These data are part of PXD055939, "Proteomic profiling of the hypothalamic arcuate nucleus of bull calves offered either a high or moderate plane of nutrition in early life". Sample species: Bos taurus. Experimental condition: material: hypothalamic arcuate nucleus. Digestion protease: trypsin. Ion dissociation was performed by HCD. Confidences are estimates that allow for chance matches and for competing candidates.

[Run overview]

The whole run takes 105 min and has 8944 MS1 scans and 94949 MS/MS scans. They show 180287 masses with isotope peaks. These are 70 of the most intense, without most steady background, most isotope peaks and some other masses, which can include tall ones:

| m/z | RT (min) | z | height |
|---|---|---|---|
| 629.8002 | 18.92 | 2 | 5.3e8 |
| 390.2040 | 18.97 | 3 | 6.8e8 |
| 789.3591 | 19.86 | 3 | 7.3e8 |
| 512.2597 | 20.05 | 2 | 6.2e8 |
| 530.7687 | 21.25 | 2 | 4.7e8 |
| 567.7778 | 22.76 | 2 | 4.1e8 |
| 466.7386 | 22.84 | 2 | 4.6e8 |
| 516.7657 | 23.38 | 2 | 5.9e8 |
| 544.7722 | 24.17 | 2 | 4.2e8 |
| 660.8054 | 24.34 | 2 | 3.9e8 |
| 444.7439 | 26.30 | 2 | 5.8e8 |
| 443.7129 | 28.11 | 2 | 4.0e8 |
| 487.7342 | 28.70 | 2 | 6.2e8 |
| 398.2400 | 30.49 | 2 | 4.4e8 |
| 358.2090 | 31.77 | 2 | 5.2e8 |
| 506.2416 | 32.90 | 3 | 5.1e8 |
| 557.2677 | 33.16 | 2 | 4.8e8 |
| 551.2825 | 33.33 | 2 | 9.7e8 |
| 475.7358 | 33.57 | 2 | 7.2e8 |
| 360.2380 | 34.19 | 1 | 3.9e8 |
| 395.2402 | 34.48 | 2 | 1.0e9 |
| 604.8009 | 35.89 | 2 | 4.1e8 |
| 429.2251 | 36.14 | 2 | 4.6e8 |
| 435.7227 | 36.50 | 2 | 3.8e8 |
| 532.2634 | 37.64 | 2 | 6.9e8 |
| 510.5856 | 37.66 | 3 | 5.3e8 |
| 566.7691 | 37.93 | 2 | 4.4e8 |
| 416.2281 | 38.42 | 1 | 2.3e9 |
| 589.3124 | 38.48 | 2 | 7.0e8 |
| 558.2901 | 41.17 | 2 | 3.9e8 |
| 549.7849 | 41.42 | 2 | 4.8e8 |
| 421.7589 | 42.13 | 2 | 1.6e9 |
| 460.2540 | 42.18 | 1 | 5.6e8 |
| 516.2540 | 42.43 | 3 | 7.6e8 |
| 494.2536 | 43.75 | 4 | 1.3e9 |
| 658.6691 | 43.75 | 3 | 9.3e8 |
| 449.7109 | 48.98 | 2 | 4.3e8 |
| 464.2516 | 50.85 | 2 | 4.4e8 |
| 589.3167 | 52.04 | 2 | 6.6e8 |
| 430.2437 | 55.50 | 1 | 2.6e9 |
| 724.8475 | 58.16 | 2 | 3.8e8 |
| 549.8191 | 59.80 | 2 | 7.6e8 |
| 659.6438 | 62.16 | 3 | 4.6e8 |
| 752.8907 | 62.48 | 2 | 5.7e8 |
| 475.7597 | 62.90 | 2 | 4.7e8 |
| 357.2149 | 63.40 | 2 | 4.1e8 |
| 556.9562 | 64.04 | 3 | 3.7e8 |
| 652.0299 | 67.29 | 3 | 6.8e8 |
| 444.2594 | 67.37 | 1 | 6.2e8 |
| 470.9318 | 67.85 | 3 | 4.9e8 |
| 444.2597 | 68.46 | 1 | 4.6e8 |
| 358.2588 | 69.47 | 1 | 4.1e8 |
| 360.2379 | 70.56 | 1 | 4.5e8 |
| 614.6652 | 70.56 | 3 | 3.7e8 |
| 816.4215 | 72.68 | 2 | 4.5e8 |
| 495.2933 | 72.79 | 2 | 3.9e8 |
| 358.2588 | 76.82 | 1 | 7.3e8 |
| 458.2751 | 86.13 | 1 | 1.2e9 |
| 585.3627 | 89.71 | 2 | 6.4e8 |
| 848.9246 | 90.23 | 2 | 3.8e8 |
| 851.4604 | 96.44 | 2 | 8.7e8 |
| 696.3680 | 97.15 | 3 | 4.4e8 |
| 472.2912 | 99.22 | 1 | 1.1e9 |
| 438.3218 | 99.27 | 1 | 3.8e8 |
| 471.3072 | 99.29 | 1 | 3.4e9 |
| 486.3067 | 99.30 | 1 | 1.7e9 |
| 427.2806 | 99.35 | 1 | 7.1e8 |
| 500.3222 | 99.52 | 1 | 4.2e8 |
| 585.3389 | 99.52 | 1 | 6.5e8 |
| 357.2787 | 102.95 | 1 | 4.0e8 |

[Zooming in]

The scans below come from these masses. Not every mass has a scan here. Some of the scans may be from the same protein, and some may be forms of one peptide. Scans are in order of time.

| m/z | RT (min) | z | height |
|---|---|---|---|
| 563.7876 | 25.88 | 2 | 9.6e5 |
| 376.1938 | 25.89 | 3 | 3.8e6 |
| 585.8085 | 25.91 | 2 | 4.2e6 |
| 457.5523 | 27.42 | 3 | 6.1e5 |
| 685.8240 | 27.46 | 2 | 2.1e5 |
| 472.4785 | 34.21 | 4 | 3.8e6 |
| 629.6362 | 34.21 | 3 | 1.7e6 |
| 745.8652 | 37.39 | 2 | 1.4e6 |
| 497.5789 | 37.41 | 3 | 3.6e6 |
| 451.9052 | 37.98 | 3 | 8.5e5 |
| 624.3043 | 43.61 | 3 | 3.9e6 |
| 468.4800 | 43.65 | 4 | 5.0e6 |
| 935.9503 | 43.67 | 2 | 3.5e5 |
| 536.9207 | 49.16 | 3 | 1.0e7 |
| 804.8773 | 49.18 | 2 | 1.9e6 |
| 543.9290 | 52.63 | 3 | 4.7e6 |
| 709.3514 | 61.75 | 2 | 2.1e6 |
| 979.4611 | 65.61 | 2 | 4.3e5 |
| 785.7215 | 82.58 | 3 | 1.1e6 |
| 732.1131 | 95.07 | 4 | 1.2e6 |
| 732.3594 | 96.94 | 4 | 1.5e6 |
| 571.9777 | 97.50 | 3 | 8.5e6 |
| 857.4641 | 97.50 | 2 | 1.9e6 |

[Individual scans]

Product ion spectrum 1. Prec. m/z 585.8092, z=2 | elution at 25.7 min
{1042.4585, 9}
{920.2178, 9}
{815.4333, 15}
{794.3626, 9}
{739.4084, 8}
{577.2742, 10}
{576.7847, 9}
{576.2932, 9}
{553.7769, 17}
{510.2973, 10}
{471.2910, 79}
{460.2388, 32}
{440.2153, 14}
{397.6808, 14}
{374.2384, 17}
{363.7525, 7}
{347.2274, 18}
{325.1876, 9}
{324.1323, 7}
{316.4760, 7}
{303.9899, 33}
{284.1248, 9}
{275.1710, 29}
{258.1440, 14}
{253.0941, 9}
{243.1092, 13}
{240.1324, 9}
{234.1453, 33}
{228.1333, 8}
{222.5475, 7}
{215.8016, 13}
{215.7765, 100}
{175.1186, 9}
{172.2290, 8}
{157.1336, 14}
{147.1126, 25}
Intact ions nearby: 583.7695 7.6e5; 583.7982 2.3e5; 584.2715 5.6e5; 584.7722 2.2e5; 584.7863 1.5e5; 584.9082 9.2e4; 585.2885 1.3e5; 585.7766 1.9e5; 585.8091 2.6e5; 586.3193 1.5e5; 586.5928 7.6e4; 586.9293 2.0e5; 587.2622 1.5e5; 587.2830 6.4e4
Top hit: LNQNQLPESK
Reliability: probable
Peak annotations: 147.1126 (y(1)), 228.1333 (b(2)), 234.1453 (y(2)), 460.2388 (y(4)), 815.4333 (y(7))

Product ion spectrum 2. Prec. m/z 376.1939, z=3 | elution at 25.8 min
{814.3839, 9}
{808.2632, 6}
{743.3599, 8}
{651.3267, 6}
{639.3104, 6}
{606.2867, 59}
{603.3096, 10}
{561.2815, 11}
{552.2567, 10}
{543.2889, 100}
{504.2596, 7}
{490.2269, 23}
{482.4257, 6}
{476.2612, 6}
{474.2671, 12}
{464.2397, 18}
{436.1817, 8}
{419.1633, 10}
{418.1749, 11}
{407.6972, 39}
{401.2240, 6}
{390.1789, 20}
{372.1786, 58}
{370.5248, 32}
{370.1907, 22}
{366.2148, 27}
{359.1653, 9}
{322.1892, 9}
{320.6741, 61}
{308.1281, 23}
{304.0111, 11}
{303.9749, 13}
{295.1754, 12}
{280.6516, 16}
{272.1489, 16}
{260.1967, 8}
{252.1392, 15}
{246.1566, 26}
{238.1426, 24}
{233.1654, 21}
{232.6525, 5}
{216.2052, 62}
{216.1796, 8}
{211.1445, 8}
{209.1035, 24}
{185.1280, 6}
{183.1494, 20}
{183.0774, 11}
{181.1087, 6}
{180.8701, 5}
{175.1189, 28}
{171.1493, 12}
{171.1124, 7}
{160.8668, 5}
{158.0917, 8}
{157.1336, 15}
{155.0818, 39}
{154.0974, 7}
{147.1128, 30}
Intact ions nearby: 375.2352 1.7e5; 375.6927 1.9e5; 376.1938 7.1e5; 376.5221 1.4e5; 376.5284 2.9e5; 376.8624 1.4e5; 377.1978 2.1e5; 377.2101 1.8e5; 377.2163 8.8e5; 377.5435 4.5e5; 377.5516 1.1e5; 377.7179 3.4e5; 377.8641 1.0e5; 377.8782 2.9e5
Top hit: QALAHGLQ[Deamidated]C[Carbamidomethyl]K
Reliability: secure
Peak annotations: 147.1128 (y(1)), 183.0774 (b(2)-NH3), 252.1392 (b(5)-H2O^2), 280.6516 (b(6)-H2O^2), 295.1754 (b(3)-H2O), 322.1892 (int. LAH), 366.2148 (b(4)-H2O), 370.1907 (parent-H2O^3), 370.5248 (parent-NH3^3), 372.1786 (y(6)^2), 407.6972 (y(7)^2), 418.1749 (y(3)-H2O), 419.1633 (y(3)-NH3), 436.1817 (y(3)), 464.2397 (y(8)^2), 504.2596 (b(5)-NH3), 561.2815 (b(6)-NH3), 606.2867 (y(5)), 743.3599 (y(6)), 814.3839 (y(7))

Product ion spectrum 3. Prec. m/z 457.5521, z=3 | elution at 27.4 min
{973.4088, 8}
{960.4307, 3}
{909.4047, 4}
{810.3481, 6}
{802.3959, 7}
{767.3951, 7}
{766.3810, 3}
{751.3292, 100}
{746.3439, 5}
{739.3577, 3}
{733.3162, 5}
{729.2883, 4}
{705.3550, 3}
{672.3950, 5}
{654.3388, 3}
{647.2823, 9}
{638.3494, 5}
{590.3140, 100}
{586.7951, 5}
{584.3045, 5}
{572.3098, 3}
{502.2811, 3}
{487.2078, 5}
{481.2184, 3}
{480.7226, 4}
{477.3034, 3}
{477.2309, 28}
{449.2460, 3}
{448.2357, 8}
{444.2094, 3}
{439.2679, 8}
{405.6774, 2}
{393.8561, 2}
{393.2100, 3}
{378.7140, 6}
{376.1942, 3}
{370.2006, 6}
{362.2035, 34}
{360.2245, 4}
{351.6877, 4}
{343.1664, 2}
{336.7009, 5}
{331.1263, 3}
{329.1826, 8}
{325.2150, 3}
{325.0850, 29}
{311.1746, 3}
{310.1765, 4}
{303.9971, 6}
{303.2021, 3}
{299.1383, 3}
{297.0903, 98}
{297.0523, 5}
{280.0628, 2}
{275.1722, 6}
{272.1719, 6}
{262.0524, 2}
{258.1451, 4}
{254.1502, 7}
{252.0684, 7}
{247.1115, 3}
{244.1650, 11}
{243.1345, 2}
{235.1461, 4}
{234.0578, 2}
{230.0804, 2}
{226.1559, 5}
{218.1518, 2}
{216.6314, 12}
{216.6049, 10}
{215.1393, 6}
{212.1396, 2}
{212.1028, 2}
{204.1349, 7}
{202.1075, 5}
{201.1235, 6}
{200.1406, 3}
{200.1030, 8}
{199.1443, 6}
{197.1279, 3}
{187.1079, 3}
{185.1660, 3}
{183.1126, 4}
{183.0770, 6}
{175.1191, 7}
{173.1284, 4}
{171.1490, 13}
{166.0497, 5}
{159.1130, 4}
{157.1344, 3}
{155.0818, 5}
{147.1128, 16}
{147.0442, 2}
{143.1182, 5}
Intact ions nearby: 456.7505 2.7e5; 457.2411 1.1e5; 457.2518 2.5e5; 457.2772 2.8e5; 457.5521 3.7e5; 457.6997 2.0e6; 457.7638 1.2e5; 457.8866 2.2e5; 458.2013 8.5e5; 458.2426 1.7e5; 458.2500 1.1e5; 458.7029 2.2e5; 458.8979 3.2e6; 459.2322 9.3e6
Top hit: AQVVYYSEM[Oxidation]HK
Reliability: probable
Peak annotations: 147.1128 (y(1)), 183.0770 (b(2)-NH3), 200.1030 (b(2)), 405.6774 (y(6)^2), 487.2078 (y(7)^2), 647.2823 (y(5)), 746.3439 (y(6)-CH4SO), 810.3481 (y(6)), 909.4047 (y(7)-CH4SO), 973.4088 (y(7))

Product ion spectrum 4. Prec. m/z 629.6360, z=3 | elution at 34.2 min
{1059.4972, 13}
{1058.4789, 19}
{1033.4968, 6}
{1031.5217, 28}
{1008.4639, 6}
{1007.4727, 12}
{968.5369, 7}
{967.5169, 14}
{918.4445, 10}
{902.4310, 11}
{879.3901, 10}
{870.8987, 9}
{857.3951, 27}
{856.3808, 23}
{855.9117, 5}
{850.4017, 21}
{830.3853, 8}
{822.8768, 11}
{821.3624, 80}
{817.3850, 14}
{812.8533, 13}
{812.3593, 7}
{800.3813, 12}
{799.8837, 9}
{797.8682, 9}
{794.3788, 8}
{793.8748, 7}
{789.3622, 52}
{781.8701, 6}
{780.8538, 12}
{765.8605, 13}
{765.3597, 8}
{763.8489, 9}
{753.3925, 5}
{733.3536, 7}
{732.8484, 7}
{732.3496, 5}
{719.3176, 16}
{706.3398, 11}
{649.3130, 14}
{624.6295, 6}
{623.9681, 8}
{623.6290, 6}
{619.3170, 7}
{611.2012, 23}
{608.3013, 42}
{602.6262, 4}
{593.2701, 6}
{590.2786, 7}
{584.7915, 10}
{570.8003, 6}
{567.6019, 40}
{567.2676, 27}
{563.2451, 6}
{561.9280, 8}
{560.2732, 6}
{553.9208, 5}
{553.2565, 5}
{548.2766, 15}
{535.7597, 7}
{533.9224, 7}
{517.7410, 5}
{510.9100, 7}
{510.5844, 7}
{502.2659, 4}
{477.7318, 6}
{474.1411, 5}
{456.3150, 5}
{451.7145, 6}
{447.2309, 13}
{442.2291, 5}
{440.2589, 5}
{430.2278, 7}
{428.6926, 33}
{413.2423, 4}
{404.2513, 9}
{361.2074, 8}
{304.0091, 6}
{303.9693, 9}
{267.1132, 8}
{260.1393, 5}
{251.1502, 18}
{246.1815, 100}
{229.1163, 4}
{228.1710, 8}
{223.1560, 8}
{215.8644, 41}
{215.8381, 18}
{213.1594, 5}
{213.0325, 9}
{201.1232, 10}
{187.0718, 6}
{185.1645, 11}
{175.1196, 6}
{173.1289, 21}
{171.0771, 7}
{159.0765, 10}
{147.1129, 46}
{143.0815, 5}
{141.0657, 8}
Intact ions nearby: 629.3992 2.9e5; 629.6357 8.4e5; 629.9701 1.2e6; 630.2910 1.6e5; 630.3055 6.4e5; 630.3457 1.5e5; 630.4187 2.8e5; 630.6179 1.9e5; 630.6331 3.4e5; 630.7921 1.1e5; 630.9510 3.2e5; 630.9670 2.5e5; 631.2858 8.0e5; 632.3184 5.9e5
Top hit: LGLM[Oxidation]RDDTIHENDDVK
Reliability: secure
Peak annotations: 147.1129 (y(1)), 228.1710 (y(2)-H2O), 246.1815 (y(2)), 361.2074 (y(3)), 428.6926 (y(7)^2), 535.7597 (y(9)^2), 584.7915 (b(10)^2), 590.2786 (y(5)), 593.2701 (y(10)^2), 608.3013 (parent-CH4SO^3), 623.6290 (parent-H2O^3), 623.9681 (parent-NH3^3), 649.3130 (b(11)^2), 706.3398 (b(12)^2), 719.3176 (y(6)), 753.3925 (b(7)-CH4SO), 763.8489 (b(13)^2), 812.3593 (b(14)-H2O^2), 812.8533 (b(14)-NH3^2), 817.3850 (b(7)), 821.3624 (b(14)^2), 856.3808 (y(7)), 870.8987 (b(15)^2), 918.4445 (b(8)), 967.5169 (b(9)-CH4SO), 1031.5217 (b(9))

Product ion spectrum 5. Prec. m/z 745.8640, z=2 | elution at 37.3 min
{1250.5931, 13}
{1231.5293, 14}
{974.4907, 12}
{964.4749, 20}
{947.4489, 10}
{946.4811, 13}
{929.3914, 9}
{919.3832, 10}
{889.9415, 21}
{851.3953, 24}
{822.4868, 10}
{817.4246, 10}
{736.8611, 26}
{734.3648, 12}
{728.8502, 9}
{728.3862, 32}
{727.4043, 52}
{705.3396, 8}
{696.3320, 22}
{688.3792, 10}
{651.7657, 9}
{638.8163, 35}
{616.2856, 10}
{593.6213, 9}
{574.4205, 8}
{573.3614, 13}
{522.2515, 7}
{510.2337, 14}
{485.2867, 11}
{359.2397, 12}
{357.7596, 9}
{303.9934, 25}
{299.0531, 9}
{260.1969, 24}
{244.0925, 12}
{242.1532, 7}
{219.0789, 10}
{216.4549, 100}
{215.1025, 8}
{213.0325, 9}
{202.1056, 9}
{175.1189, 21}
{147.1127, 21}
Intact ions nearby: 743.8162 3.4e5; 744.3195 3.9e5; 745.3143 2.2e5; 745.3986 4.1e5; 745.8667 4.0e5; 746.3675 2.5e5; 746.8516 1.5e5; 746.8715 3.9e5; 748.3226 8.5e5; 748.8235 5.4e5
Top hit: VDSDKEEDIAELK
Reliability: secure
Peak annotations: 147.1127 (y(1)), 215.1025 (b(2)), 260.1969 (y(2)), 573.3614 (y(5)), 638.8163 (y(11)^2), 688.3792 (y(6)), 696.3320 (y(12)^2), 736.8611 (parent-H2O^2), 817.4246 (y(7)), 946.4811 (y(8)), 1231.5293 (b(11))

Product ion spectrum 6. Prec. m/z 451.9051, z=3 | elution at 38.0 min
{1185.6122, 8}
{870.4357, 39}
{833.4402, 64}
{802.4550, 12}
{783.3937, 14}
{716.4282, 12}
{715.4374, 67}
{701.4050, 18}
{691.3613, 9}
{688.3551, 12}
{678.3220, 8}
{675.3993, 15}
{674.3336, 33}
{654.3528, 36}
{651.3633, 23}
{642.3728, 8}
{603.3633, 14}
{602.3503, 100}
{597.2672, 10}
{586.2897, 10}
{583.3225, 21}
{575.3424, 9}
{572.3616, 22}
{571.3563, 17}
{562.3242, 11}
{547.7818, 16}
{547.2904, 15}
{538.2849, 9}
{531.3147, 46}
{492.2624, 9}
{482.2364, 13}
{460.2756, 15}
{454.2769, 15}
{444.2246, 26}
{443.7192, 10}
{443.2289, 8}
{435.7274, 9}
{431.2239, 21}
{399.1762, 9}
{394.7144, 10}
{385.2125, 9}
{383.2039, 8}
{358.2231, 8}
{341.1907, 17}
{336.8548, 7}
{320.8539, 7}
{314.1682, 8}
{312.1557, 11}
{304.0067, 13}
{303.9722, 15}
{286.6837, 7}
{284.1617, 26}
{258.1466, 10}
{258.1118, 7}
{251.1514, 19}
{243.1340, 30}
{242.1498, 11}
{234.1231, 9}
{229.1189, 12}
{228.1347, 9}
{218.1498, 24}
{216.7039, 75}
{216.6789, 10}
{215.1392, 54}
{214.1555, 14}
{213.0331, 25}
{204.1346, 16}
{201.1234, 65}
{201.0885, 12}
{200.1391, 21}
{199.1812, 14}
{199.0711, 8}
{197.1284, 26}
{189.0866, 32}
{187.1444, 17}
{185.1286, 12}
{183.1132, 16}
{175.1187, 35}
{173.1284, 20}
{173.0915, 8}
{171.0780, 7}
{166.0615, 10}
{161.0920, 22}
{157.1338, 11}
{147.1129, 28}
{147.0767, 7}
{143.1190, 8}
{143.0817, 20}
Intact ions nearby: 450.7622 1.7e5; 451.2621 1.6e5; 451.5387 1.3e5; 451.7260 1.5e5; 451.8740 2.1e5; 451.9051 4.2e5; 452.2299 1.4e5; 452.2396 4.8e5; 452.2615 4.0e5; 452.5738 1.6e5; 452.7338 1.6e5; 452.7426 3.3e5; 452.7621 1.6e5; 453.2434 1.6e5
Top hit: LEQLSEAELHGK
Reliability: secure
Peak annotations: 147.1129 (y(1)), 204.1346 (y(2)), 215.1392 (a(2)), 243.1340 (b(2)), 341.1907 (y(3)), 383.2039 (y(7)-H2O^2), 435.7274 (y(8)^2), 454.2769 (y(4)), 492.2624 (y(9)^2), 547.2904 (y(10)-H2O^2), 547.7818 (y(10)-NH3^2), 583.3225 (y(5)), 654.3528 (y(6)), 783.3937 (y(7)), 870.4357 (y(8))

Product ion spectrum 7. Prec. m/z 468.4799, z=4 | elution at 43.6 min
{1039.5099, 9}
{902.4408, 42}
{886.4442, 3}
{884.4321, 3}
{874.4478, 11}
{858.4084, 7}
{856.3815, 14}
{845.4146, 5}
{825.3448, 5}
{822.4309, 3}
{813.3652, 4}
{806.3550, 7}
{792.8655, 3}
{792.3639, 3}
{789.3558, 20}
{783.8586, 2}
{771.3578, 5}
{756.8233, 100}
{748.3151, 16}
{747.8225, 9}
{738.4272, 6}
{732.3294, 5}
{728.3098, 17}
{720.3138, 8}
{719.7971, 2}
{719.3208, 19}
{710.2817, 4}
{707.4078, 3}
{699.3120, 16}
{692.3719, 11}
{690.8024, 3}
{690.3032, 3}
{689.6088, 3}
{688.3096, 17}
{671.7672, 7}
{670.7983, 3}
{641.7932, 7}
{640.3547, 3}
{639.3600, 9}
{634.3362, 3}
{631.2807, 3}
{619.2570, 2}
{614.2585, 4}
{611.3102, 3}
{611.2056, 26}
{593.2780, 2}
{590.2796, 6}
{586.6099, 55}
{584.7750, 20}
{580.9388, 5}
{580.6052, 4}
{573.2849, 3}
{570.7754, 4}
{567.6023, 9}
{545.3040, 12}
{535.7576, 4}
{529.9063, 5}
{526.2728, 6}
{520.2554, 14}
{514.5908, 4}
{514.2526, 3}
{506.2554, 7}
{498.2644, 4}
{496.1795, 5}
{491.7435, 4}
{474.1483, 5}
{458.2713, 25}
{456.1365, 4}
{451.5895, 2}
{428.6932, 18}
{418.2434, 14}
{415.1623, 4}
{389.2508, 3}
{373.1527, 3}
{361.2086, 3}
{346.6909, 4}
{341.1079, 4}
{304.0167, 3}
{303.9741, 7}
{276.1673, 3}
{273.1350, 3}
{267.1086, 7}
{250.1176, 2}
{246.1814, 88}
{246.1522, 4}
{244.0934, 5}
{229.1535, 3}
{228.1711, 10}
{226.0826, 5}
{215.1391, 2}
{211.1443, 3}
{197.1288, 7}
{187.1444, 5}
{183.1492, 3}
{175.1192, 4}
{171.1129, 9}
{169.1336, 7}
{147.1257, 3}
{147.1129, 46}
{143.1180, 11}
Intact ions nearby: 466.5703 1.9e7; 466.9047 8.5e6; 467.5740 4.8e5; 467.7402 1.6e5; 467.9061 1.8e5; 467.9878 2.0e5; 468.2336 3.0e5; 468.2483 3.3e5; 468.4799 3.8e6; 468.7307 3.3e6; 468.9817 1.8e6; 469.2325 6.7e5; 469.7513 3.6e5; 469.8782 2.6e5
Compared with scan 4, this peptide measures about 16.00 Da lighter. The peaks in common include that scan's y(2), y(3), y(5), y(6), y(7), y(7)^2, y(9)^2 and y(10)^2. Moved by the same mass, divided by the ion's charge: scan 4's b(8) to 902.4408, b(14)^2 to 813.3652.
Top hit: LGLMRDDTIHENDDVK
Reliability: secure
Peak annotations: 143.1180 (a(2)), 147.1129 (y(1)), 171.1129 (b(2)), 228.1711 (y(2)-H2O), 229.1535 (y(2)-NH3), 246.1814 (y(2)), 361.2086 (y(3)), 428.6932 (y(7)^2), 474.1483 (int. ENDD), 496.1795 (int. HEND), 529.9063 (y(13)^3), 535.7576 (y(9)^2), 567.6023 (y(14)^3), 586.6099 (y(15)^3), 590.2796 (y(5)), 593.2780 (y(10)^2), 719.3208 (y(6)), 813.3652 (b(14)^2), 856.3815 (y(7)), 874.4478 (a(8)), 884.4321 (b(8)-H2O), 902.4408 (b(8))

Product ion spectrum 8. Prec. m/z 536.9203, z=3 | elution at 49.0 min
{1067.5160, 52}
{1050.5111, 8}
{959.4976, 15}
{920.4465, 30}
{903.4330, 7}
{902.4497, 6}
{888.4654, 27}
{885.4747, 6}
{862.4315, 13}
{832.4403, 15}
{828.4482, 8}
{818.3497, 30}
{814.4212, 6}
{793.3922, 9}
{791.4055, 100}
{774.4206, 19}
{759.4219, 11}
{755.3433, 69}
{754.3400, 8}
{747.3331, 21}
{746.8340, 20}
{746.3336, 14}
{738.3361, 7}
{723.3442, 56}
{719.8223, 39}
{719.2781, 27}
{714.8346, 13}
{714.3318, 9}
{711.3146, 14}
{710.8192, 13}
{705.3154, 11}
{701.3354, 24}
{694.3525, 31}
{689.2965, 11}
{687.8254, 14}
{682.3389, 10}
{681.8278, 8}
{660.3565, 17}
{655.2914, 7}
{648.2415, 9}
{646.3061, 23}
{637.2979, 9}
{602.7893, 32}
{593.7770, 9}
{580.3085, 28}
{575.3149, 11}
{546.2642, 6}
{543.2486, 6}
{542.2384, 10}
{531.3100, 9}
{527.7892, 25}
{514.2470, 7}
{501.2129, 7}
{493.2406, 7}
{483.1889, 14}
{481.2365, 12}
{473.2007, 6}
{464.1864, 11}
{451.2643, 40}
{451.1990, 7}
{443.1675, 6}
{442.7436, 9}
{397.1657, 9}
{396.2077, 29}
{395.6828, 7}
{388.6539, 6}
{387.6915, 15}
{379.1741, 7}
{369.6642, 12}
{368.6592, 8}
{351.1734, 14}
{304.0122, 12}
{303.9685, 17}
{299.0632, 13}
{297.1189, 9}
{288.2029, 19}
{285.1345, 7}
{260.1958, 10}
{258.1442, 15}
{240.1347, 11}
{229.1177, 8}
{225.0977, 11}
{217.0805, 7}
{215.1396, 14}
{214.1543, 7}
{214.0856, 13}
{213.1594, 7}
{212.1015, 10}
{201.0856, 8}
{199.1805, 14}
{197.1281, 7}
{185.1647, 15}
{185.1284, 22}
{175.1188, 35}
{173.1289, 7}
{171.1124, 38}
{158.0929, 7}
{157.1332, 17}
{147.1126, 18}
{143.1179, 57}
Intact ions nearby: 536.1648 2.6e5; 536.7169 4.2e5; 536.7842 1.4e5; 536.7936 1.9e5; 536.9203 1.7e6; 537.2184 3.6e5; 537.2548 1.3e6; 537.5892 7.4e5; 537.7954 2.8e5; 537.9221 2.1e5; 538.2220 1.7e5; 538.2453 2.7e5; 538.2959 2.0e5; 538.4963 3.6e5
Top hit: VAM[Oxidation]SHFEPNEYIR
Reliability: secure
Peak annotations: 143.1179 (a(2)), 158.0929 (y(1)-NH3), 171.1124 (b(2)), 175.1188 (y(1)), 212.1015 (int. PN), 225.0977 (int. SH), 285.1345 (int. HF), 288.2029 (y(2)), 387.6915 (y(6)-NH3^2), 396.2077 (y(6)^2), 443.1675 (int. AM[Oxidation]SH), 451.2643 (y(3)), 514.2470 (a(5)), 542.2384 (b(5)), 580.3085 (y(4)), 602.7893 (y(9)^2), 637.2979 (y(10)-H2O^2), 646.3061 (y(10)^2), 687.8254 (y(11)-CH4SO^2), 694.3525 (y(5)), 710.8192 (y(11)-H2O^2), 711.3146 (y(11)-NH3^2), 719.8223 (y(11)^2), 723.3442 (y(12)-CH4SO^2), 746.3336 (y(12)-H2O^2), 746.8340 (y(12)-NH3^2), 747.3331 (y(12)-NH3^2 M+1), 755.3433 (y(12)^2), 791.4055 (y(6)), 818.3497 (b(7)), 920.4465 (y(7)), 1067.5160 (y(8))

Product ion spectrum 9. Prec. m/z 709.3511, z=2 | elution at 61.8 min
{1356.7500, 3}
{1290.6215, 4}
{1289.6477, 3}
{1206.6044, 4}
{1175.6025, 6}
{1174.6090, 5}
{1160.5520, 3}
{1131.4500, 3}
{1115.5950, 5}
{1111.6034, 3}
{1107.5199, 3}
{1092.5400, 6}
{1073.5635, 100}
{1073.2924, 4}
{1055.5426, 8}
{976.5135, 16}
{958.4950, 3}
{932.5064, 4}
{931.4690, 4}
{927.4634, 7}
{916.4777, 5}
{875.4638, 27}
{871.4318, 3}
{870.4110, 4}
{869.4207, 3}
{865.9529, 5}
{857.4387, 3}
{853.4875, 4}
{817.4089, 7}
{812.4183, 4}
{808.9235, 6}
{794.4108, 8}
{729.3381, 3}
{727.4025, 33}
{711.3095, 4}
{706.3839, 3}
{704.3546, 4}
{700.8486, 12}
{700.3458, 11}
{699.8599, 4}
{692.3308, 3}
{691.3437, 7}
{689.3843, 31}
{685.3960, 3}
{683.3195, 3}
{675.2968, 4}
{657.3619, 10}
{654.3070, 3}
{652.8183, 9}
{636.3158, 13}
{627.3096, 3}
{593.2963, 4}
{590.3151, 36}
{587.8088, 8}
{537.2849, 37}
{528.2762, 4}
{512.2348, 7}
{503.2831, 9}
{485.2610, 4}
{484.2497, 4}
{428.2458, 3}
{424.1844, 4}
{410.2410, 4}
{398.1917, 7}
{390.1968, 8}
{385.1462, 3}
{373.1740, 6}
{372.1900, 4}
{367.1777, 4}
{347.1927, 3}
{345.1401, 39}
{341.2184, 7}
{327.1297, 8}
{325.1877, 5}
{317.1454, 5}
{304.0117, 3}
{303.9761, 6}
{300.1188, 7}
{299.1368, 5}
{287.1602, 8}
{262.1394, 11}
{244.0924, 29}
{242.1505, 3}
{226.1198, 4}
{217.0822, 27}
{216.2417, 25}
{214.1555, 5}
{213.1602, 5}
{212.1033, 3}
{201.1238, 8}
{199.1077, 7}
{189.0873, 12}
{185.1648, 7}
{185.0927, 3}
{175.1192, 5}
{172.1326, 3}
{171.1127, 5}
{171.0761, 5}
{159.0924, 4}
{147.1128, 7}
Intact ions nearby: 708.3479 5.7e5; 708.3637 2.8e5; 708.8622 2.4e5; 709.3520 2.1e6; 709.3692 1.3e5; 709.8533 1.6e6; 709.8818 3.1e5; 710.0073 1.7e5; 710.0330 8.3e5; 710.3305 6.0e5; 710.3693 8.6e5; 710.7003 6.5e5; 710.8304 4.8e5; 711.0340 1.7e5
Top hit: [Acetyl]-NSTPRDAPAPGHR
Reliability: uncertain
Alternatives: [Acetyl]-NSTPDRAPAPGHR [outside chance]
Two adjacent residues could be the other way round.
Peak annotations for the first candidate: 175.1192 (y(1)), 226.1198 (int. APG), 244.0924 (b(2)), 317.1454 (a(3)), 327.1297 (b(3)-H2O), 345.1401 (b(3)), 424.1844 (b(4)-H2O), 528.2762 (y(10)-H2O^2), 537.2849 (y(5)), 587.8088 (y(11)^2), 700.3458 (parent-H2O^2), 700.8486 (parent-H2O^2 M+1), 958.4950 (y(9)-H2O), 976.5135 (y(9)), 1055.5426 (y(10)-H2O), 1073.5635 (y(10)), 1174.6090 (y(11)), 1175.6025 (y(11) M+1)

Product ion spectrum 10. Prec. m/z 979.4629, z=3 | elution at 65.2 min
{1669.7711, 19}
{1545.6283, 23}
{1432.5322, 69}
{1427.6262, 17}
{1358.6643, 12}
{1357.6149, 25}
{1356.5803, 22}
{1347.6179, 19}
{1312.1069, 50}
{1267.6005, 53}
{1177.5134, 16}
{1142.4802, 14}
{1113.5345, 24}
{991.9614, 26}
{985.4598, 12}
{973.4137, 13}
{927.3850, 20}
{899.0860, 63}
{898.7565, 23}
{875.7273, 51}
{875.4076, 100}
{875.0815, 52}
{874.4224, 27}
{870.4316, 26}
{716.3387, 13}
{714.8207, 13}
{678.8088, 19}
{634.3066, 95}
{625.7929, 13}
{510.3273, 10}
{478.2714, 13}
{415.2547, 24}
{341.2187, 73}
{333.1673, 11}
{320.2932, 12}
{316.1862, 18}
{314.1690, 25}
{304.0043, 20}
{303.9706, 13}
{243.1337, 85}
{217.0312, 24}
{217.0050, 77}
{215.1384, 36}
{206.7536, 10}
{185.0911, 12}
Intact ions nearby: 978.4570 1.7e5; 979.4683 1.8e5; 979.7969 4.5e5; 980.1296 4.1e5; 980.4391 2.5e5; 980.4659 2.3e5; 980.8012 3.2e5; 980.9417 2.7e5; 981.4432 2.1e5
Top hit: LEAPDADELPRAEFDPGQDTYQHPPK
Reliability: probable
Peak annotations: 215.1384 (a(2)), 243.1337 (b(2)), 314.1690 (b(3)), 341.2187 (y(3)), 478.2714 (y(4)), 625.7929 (y(11)-NH3^2), 634.3066 (y(11)^2), 870.4316 (y(7)), 875.4076 (b(16)-NH3^2), 985.4598 (y(8)), 991.9614 (y(17)^2), 1113.5345 (y(9)), 1267.6005 (y(11)), 1312.1069 (y(23)^2), 1347.6179 (y(24)^2), 1669.7711 (b(15))

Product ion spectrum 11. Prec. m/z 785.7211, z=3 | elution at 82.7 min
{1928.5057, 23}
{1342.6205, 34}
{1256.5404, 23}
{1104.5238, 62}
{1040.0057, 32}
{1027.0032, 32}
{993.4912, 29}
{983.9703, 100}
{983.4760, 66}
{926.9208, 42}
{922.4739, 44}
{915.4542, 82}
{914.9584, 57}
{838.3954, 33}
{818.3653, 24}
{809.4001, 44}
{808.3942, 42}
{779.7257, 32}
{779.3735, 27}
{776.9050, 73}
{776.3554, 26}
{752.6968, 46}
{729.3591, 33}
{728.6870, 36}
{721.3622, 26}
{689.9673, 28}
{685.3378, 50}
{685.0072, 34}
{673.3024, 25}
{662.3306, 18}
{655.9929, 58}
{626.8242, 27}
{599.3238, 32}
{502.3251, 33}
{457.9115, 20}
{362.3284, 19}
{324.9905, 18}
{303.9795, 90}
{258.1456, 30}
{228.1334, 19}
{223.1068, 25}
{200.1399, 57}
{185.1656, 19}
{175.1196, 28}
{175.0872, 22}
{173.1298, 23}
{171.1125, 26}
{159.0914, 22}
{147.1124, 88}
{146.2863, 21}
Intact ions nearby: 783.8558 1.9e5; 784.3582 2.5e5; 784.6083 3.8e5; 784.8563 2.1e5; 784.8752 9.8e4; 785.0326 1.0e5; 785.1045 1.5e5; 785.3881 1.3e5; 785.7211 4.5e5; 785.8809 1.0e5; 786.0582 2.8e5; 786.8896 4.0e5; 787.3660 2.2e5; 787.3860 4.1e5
Top hit: VAMSHFEPNEYIRYDLLEK via the M+1 peak
Reliability: secure
Peak annotations: 147.1124 (y(1)), 171.1125 (b(2)), 258.1456 (y(2)-H2O), 502.3251 (y(4)), 673.3024 (b(6)), 685.0072 (y(16)^3), 685.3378 (y(16)^3 M+1), 728.6870 (y(17)^3), 776.9050 (y(12)^2), 779.3735 (parent-H2O^3), 914.9584 (y(14)^2), 915.4542 (y(14)^2 M+1), 926.9208 (b(15)^2), 1027.0032 (y(16)^2), 1040.0057 (b(17)^2), 1104.5238 (b(18)^2)

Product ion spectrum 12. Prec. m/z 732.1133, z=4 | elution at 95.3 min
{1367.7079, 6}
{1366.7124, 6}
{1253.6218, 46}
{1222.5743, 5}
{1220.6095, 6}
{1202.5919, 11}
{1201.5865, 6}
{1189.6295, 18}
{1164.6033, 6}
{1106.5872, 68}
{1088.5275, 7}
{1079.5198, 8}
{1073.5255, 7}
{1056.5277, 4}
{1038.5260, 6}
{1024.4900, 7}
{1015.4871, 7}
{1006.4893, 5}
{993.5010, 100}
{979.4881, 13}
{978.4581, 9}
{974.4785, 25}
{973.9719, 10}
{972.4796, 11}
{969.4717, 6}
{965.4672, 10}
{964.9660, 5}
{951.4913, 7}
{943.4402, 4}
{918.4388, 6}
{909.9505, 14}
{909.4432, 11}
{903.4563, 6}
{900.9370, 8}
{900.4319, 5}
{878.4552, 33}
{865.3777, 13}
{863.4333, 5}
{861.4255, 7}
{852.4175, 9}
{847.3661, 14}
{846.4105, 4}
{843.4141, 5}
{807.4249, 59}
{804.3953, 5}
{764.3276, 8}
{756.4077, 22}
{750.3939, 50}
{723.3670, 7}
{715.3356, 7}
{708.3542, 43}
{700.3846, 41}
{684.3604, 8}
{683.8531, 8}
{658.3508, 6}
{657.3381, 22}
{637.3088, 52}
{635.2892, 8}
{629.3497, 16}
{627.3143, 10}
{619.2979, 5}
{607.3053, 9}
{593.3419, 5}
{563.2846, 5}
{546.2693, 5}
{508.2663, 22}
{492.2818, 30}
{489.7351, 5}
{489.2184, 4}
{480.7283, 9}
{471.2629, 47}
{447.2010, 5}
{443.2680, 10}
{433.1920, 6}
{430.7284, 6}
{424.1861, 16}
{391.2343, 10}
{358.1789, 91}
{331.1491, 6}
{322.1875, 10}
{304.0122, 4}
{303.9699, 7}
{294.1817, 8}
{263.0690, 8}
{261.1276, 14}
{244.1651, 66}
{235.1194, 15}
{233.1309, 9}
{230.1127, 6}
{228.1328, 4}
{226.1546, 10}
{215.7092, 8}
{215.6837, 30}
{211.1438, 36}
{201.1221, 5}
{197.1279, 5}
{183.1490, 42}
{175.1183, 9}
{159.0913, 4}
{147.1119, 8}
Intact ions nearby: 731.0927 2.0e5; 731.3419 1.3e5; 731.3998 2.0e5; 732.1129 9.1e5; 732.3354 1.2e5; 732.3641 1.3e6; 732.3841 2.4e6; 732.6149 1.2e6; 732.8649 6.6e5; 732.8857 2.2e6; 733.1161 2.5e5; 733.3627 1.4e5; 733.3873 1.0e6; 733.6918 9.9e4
Top hit: HPNGTQETILLNHTFNETQIEWFR
Reliability: secure
Peak annotations: 159.0913 (imm. W), 175.1183 (y(1)), 235.1194 (b(2)), 322.1875 (y(2)), 331.1491 (b(3)-H2O), 424.1861 (b(8)-H2O^2), 430.7284 (y(6)-H2O^2), 433.1920 (b(8)^2), 480.7283 (b(9)-H2O^2), 489.2184 (b(5)-H2O), 489.7351 (b(9)^2), 508.2663 (y(3)), 546.2693 (b(10)^2), 619.2979 (y(4)-H2O), 635.2892 (b(6)), 637.3088 (y(4)), 750.3939 (y(5)), 764.3276 (b(7)), 804.3953 (y(12)^2), 843.4141 (b(15)-H2O^2), 847.3661 (b(8)-H2O), 852.4175 (b(15)^2), 861.4255 (y(6)-NH3), 865.3777 (b(8)), 878.4552 (y(6)), 900.4319 (b(16)-H2O^2), 900.9370 (b(16)-NH3^2), 909.4432 (b(16)^2), 909.9505 (b(16)^2 M+1), 964.9660 (b(17)-H2O^2), 965.4672 (b(17)-NH3^2), 973.9719 (b(17)^2), 974.4785 (y(15)^2), 978.4581 (b(9)), 979.4881 (y(7)), 1015.4871 (b(18)-H2O^2), 1024.4900 (b(18)^2), 1073.5255 (b(10)-H2O), 1079.5198 (b(19)-H2O^2), 1088.5275 (b(19)^2), 1201.5865 (y(19)-NH3^2), 1222.5743 (y(9))

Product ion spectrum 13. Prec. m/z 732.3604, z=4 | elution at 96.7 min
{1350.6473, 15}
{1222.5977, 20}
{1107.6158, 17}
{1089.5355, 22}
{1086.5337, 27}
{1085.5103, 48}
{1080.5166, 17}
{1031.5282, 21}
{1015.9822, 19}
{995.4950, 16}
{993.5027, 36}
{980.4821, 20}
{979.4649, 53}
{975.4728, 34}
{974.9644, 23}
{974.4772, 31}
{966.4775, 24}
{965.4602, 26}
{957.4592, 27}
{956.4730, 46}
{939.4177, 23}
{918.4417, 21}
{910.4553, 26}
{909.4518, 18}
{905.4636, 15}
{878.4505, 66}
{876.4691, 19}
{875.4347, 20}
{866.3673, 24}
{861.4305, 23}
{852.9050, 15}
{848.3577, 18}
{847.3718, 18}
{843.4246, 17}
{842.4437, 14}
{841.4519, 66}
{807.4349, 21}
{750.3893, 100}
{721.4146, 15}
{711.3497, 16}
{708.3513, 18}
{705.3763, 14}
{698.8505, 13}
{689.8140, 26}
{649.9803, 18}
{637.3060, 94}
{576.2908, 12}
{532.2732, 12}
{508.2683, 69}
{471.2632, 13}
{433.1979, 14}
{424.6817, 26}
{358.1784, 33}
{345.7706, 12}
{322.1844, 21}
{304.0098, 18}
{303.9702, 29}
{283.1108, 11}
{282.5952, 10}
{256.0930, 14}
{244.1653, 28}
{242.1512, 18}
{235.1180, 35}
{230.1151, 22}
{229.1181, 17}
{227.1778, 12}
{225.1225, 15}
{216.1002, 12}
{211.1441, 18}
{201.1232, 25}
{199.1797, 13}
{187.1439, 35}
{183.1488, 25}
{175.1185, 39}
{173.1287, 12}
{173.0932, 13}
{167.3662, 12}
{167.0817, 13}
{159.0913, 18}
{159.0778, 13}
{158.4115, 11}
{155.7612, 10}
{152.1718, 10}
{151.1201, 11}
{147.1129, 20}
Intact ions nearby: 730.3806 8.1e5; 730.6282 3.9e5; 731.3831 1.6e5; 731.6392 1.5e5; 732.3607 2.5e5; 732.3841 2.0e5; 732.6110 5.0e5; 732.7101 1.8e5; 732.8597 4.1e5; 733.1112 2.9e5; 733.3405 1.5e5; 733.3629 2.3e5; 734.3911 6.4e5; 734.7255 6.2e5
Top hit: HPNGTQETILLN[Deamidated]HTFNETQIEWFR
Reliability: uncertain
Alternatives: HPN[Deamidated]GTQETILLNHTFNETQIEWFR [outside chance]; HPNGTQETILLNHTFNETQ[Deamidated]IEWFR [outside chance]; HPNGTQETILLNHTFN[Deamidated]ETQIEWFR [outside chance]
The peaks do not settle the modification site.
Peak annotations for the first candidate: 159.0913 (imm. W), 175.1185 (y(1)), 235.1180 (b(2)), 322.1844 (y(2)), 424.6817 (b(8)-NH3^2), 433.1979 (b(8)^2), 508.2683 (y(3)), 637.3060 (y(4)), 649.9803 (b(17)^3), 750.3893 (y(5)), 847.3718 (b(8)-H2O), 848.3577 (b(8)-NH3), 852.9050 (b(15)^2), 861.4305 (y(6)-NH3), 878.4505 (y(6)), 909.4518 (y(14)-H2O^2), 918.4417 (y(14)^2), 965.4602 (b(17)-H2O^2), 966.4775 (y(15)-NH3^2), 974.4772 (b(17)^2), 974.9644 (y(15)^2), 975.4728 (y(15)^2 M+1), 1015.9822 (b(18)-H2O^2), 1031.5282 (y(16)^2), 1080.5166 (b(19)-NH3^2), 1222.5977 (y(9))

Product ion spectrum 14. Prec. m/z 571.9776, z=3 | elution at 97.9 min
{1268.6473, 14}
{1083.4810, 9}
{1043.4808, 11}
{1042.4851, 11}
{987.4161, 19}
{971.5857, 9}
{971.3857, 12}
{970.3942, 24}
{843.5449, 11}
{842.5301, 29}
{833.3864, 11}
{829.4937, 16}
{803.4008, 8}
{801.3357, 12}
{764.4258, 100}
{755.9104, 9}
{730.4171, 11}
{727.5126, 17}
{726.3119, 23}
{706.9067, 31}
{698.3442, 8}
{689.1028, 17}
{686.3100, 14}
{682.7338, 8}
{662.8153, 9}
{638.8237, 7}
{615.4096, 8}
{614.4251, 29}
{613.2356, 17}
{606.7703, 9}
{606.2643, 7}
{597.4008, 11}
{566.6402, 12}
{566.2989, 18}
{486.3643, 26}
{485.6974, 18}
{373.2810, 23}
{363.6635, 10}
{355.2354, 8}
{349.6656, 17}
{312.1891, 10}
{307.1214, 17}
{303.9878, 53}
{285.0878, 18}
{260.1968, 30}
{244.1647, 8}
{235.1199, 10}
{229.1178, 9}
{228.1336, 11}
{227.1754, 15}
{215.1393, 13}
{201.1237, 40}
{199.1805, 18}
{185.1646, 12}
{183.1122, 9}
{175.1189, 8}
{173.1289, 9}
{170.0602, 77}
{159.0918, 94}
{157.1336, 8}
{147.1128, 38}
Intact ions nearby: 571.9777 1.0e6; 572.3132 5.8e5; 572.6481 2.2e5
Top hit: WDGRDLEDLQILIK
Reliability: secure
Peak annotations: 147.1128 (y(1)), 159.0918 (imm. W), 199.1805 (int. IL-CO), 201.1237 (int. DL-CO), 227.1754 (int. IL), 229.1178 (int. DL), 260.1968 (y(2)), 307.1214 (b(5)-NH3^2), 355.2354 (int. LQI), 363.6635 (b(6)-NH3^2), 373.2810 (y(3)), 485.6974 (b(8)-NH3^2), 486.3643 (y(4)), 566.2989 (parent-NH3^3), 597.4008 (y(5)-NH3), 606.2643 (b(10)-NH3^2), 606.7703 (b(10)-NH3^2 M+1), 613.2356 (b(5)-NH3), 614.4251 (y(5)), 662.8153 (b(11)-NH3^2), 706.9067 (y(12)^2), 726.3119 (b(6)-NH3), 727.5126 (y(6)), 755.9104 (y(13)-NH3^2), 764.4258 (y(13)^2), 842.5301 (y(7)), 970.3942 (b(8)-NH3), 971.5857 (y(8)), 987.4161 (b(8)), 1083.4810 (b(9)-NH3)

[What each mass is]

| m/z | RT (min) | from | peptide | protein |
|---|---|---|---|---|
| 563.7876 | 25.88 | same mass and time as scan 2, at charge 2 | QALAHGLQ[Deamidated]C[Carbamidomethyl]K | ACO2 |
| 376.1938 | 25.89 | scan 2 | QALAHGLQ[Deamidated]C[Carbamidomethyl]K | ACO2 |
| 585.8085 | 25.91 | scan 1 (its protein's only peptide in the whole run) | LNQNQLPESK | SPOUT1 (rests on one peptide) |
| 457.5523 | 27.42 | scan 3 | AQVVYYSEM[Oxidation]HK | BIN3 |
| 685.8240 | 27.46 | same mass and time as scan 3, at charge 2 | AQVVYYSEM[Oxidation]HK | BIN3 |
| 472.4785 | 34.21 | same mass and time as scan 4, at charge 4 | LGLM[Oxidation]RDDTIHENDDVK | UQCRB |
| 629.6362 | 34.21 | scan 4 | LGLM[Oxidation]RDDTIHENDDVK | UQCRB |
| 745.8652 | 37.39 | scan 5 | VDSDKEEDIAELK | RAP1GDS1 |
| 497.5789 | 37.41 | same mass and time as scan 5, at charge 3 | VDSDKEEDIAELK | RAP1GDS1 |
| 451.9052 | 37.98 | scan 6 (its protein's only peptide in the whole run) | LEQLSEAELHGK | SELENOO (rests on one peptide) |
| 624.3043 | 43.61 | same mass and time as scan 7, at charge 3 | LGLMRDDTIHENDDVK | UQCRB |
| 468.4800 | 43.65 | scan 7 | LGLMRDDTIHENDDVK | UQCRB |
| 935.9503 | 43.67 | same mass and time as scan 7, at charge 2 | LGLMRDDTIHENDDVK | UQCRB |
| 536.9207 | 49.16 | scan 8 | VAM[Oxidation]SHFEPNEYIR | ACO2 |
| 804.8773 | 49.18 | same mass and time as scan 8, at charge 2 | VAM[Oxidation]SHFEPNEYIR | ACO2 |
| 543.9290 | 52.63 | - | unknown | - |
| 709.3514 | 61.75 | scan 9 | [Acetyl]-NSTPRDAPAPGHR (uncertain) | RP1L1, if the peptide is right |
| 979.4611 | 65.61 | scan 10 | LEAPDADELPRAEFDPGQDTYQHPPK | ACO2 |
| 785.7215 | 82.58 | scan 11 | VAMSHFEPNEYIRYDLLEK via the M+1 peak | ACO2 |
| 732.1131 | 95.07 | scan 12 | HPNGTQETILLNHTFNETQIEWFR | ACO2 |
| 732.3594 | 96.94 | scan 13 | HPNGTQETILLN[Deamidated]HTFNETQIEWFR (only a guess) | ACO2, if the peptide is right |
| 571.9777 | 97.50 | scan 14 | WDGRDLEDLQILIK | ACO2 |
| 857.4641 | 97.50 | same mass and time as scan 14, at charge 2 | WDGRDLEDLQILIK | ACO2 |

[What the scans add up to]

- Scans 2, 8, 10, 11, 12 and 14: 6 peptides of Aconitate hydratase, mitochondrial (ACO2, P20004). These scans cover residues 32-50, 402-411, 524-549, 574-587 and 744-767 of its 780 residues. Scan 13 may belong here too.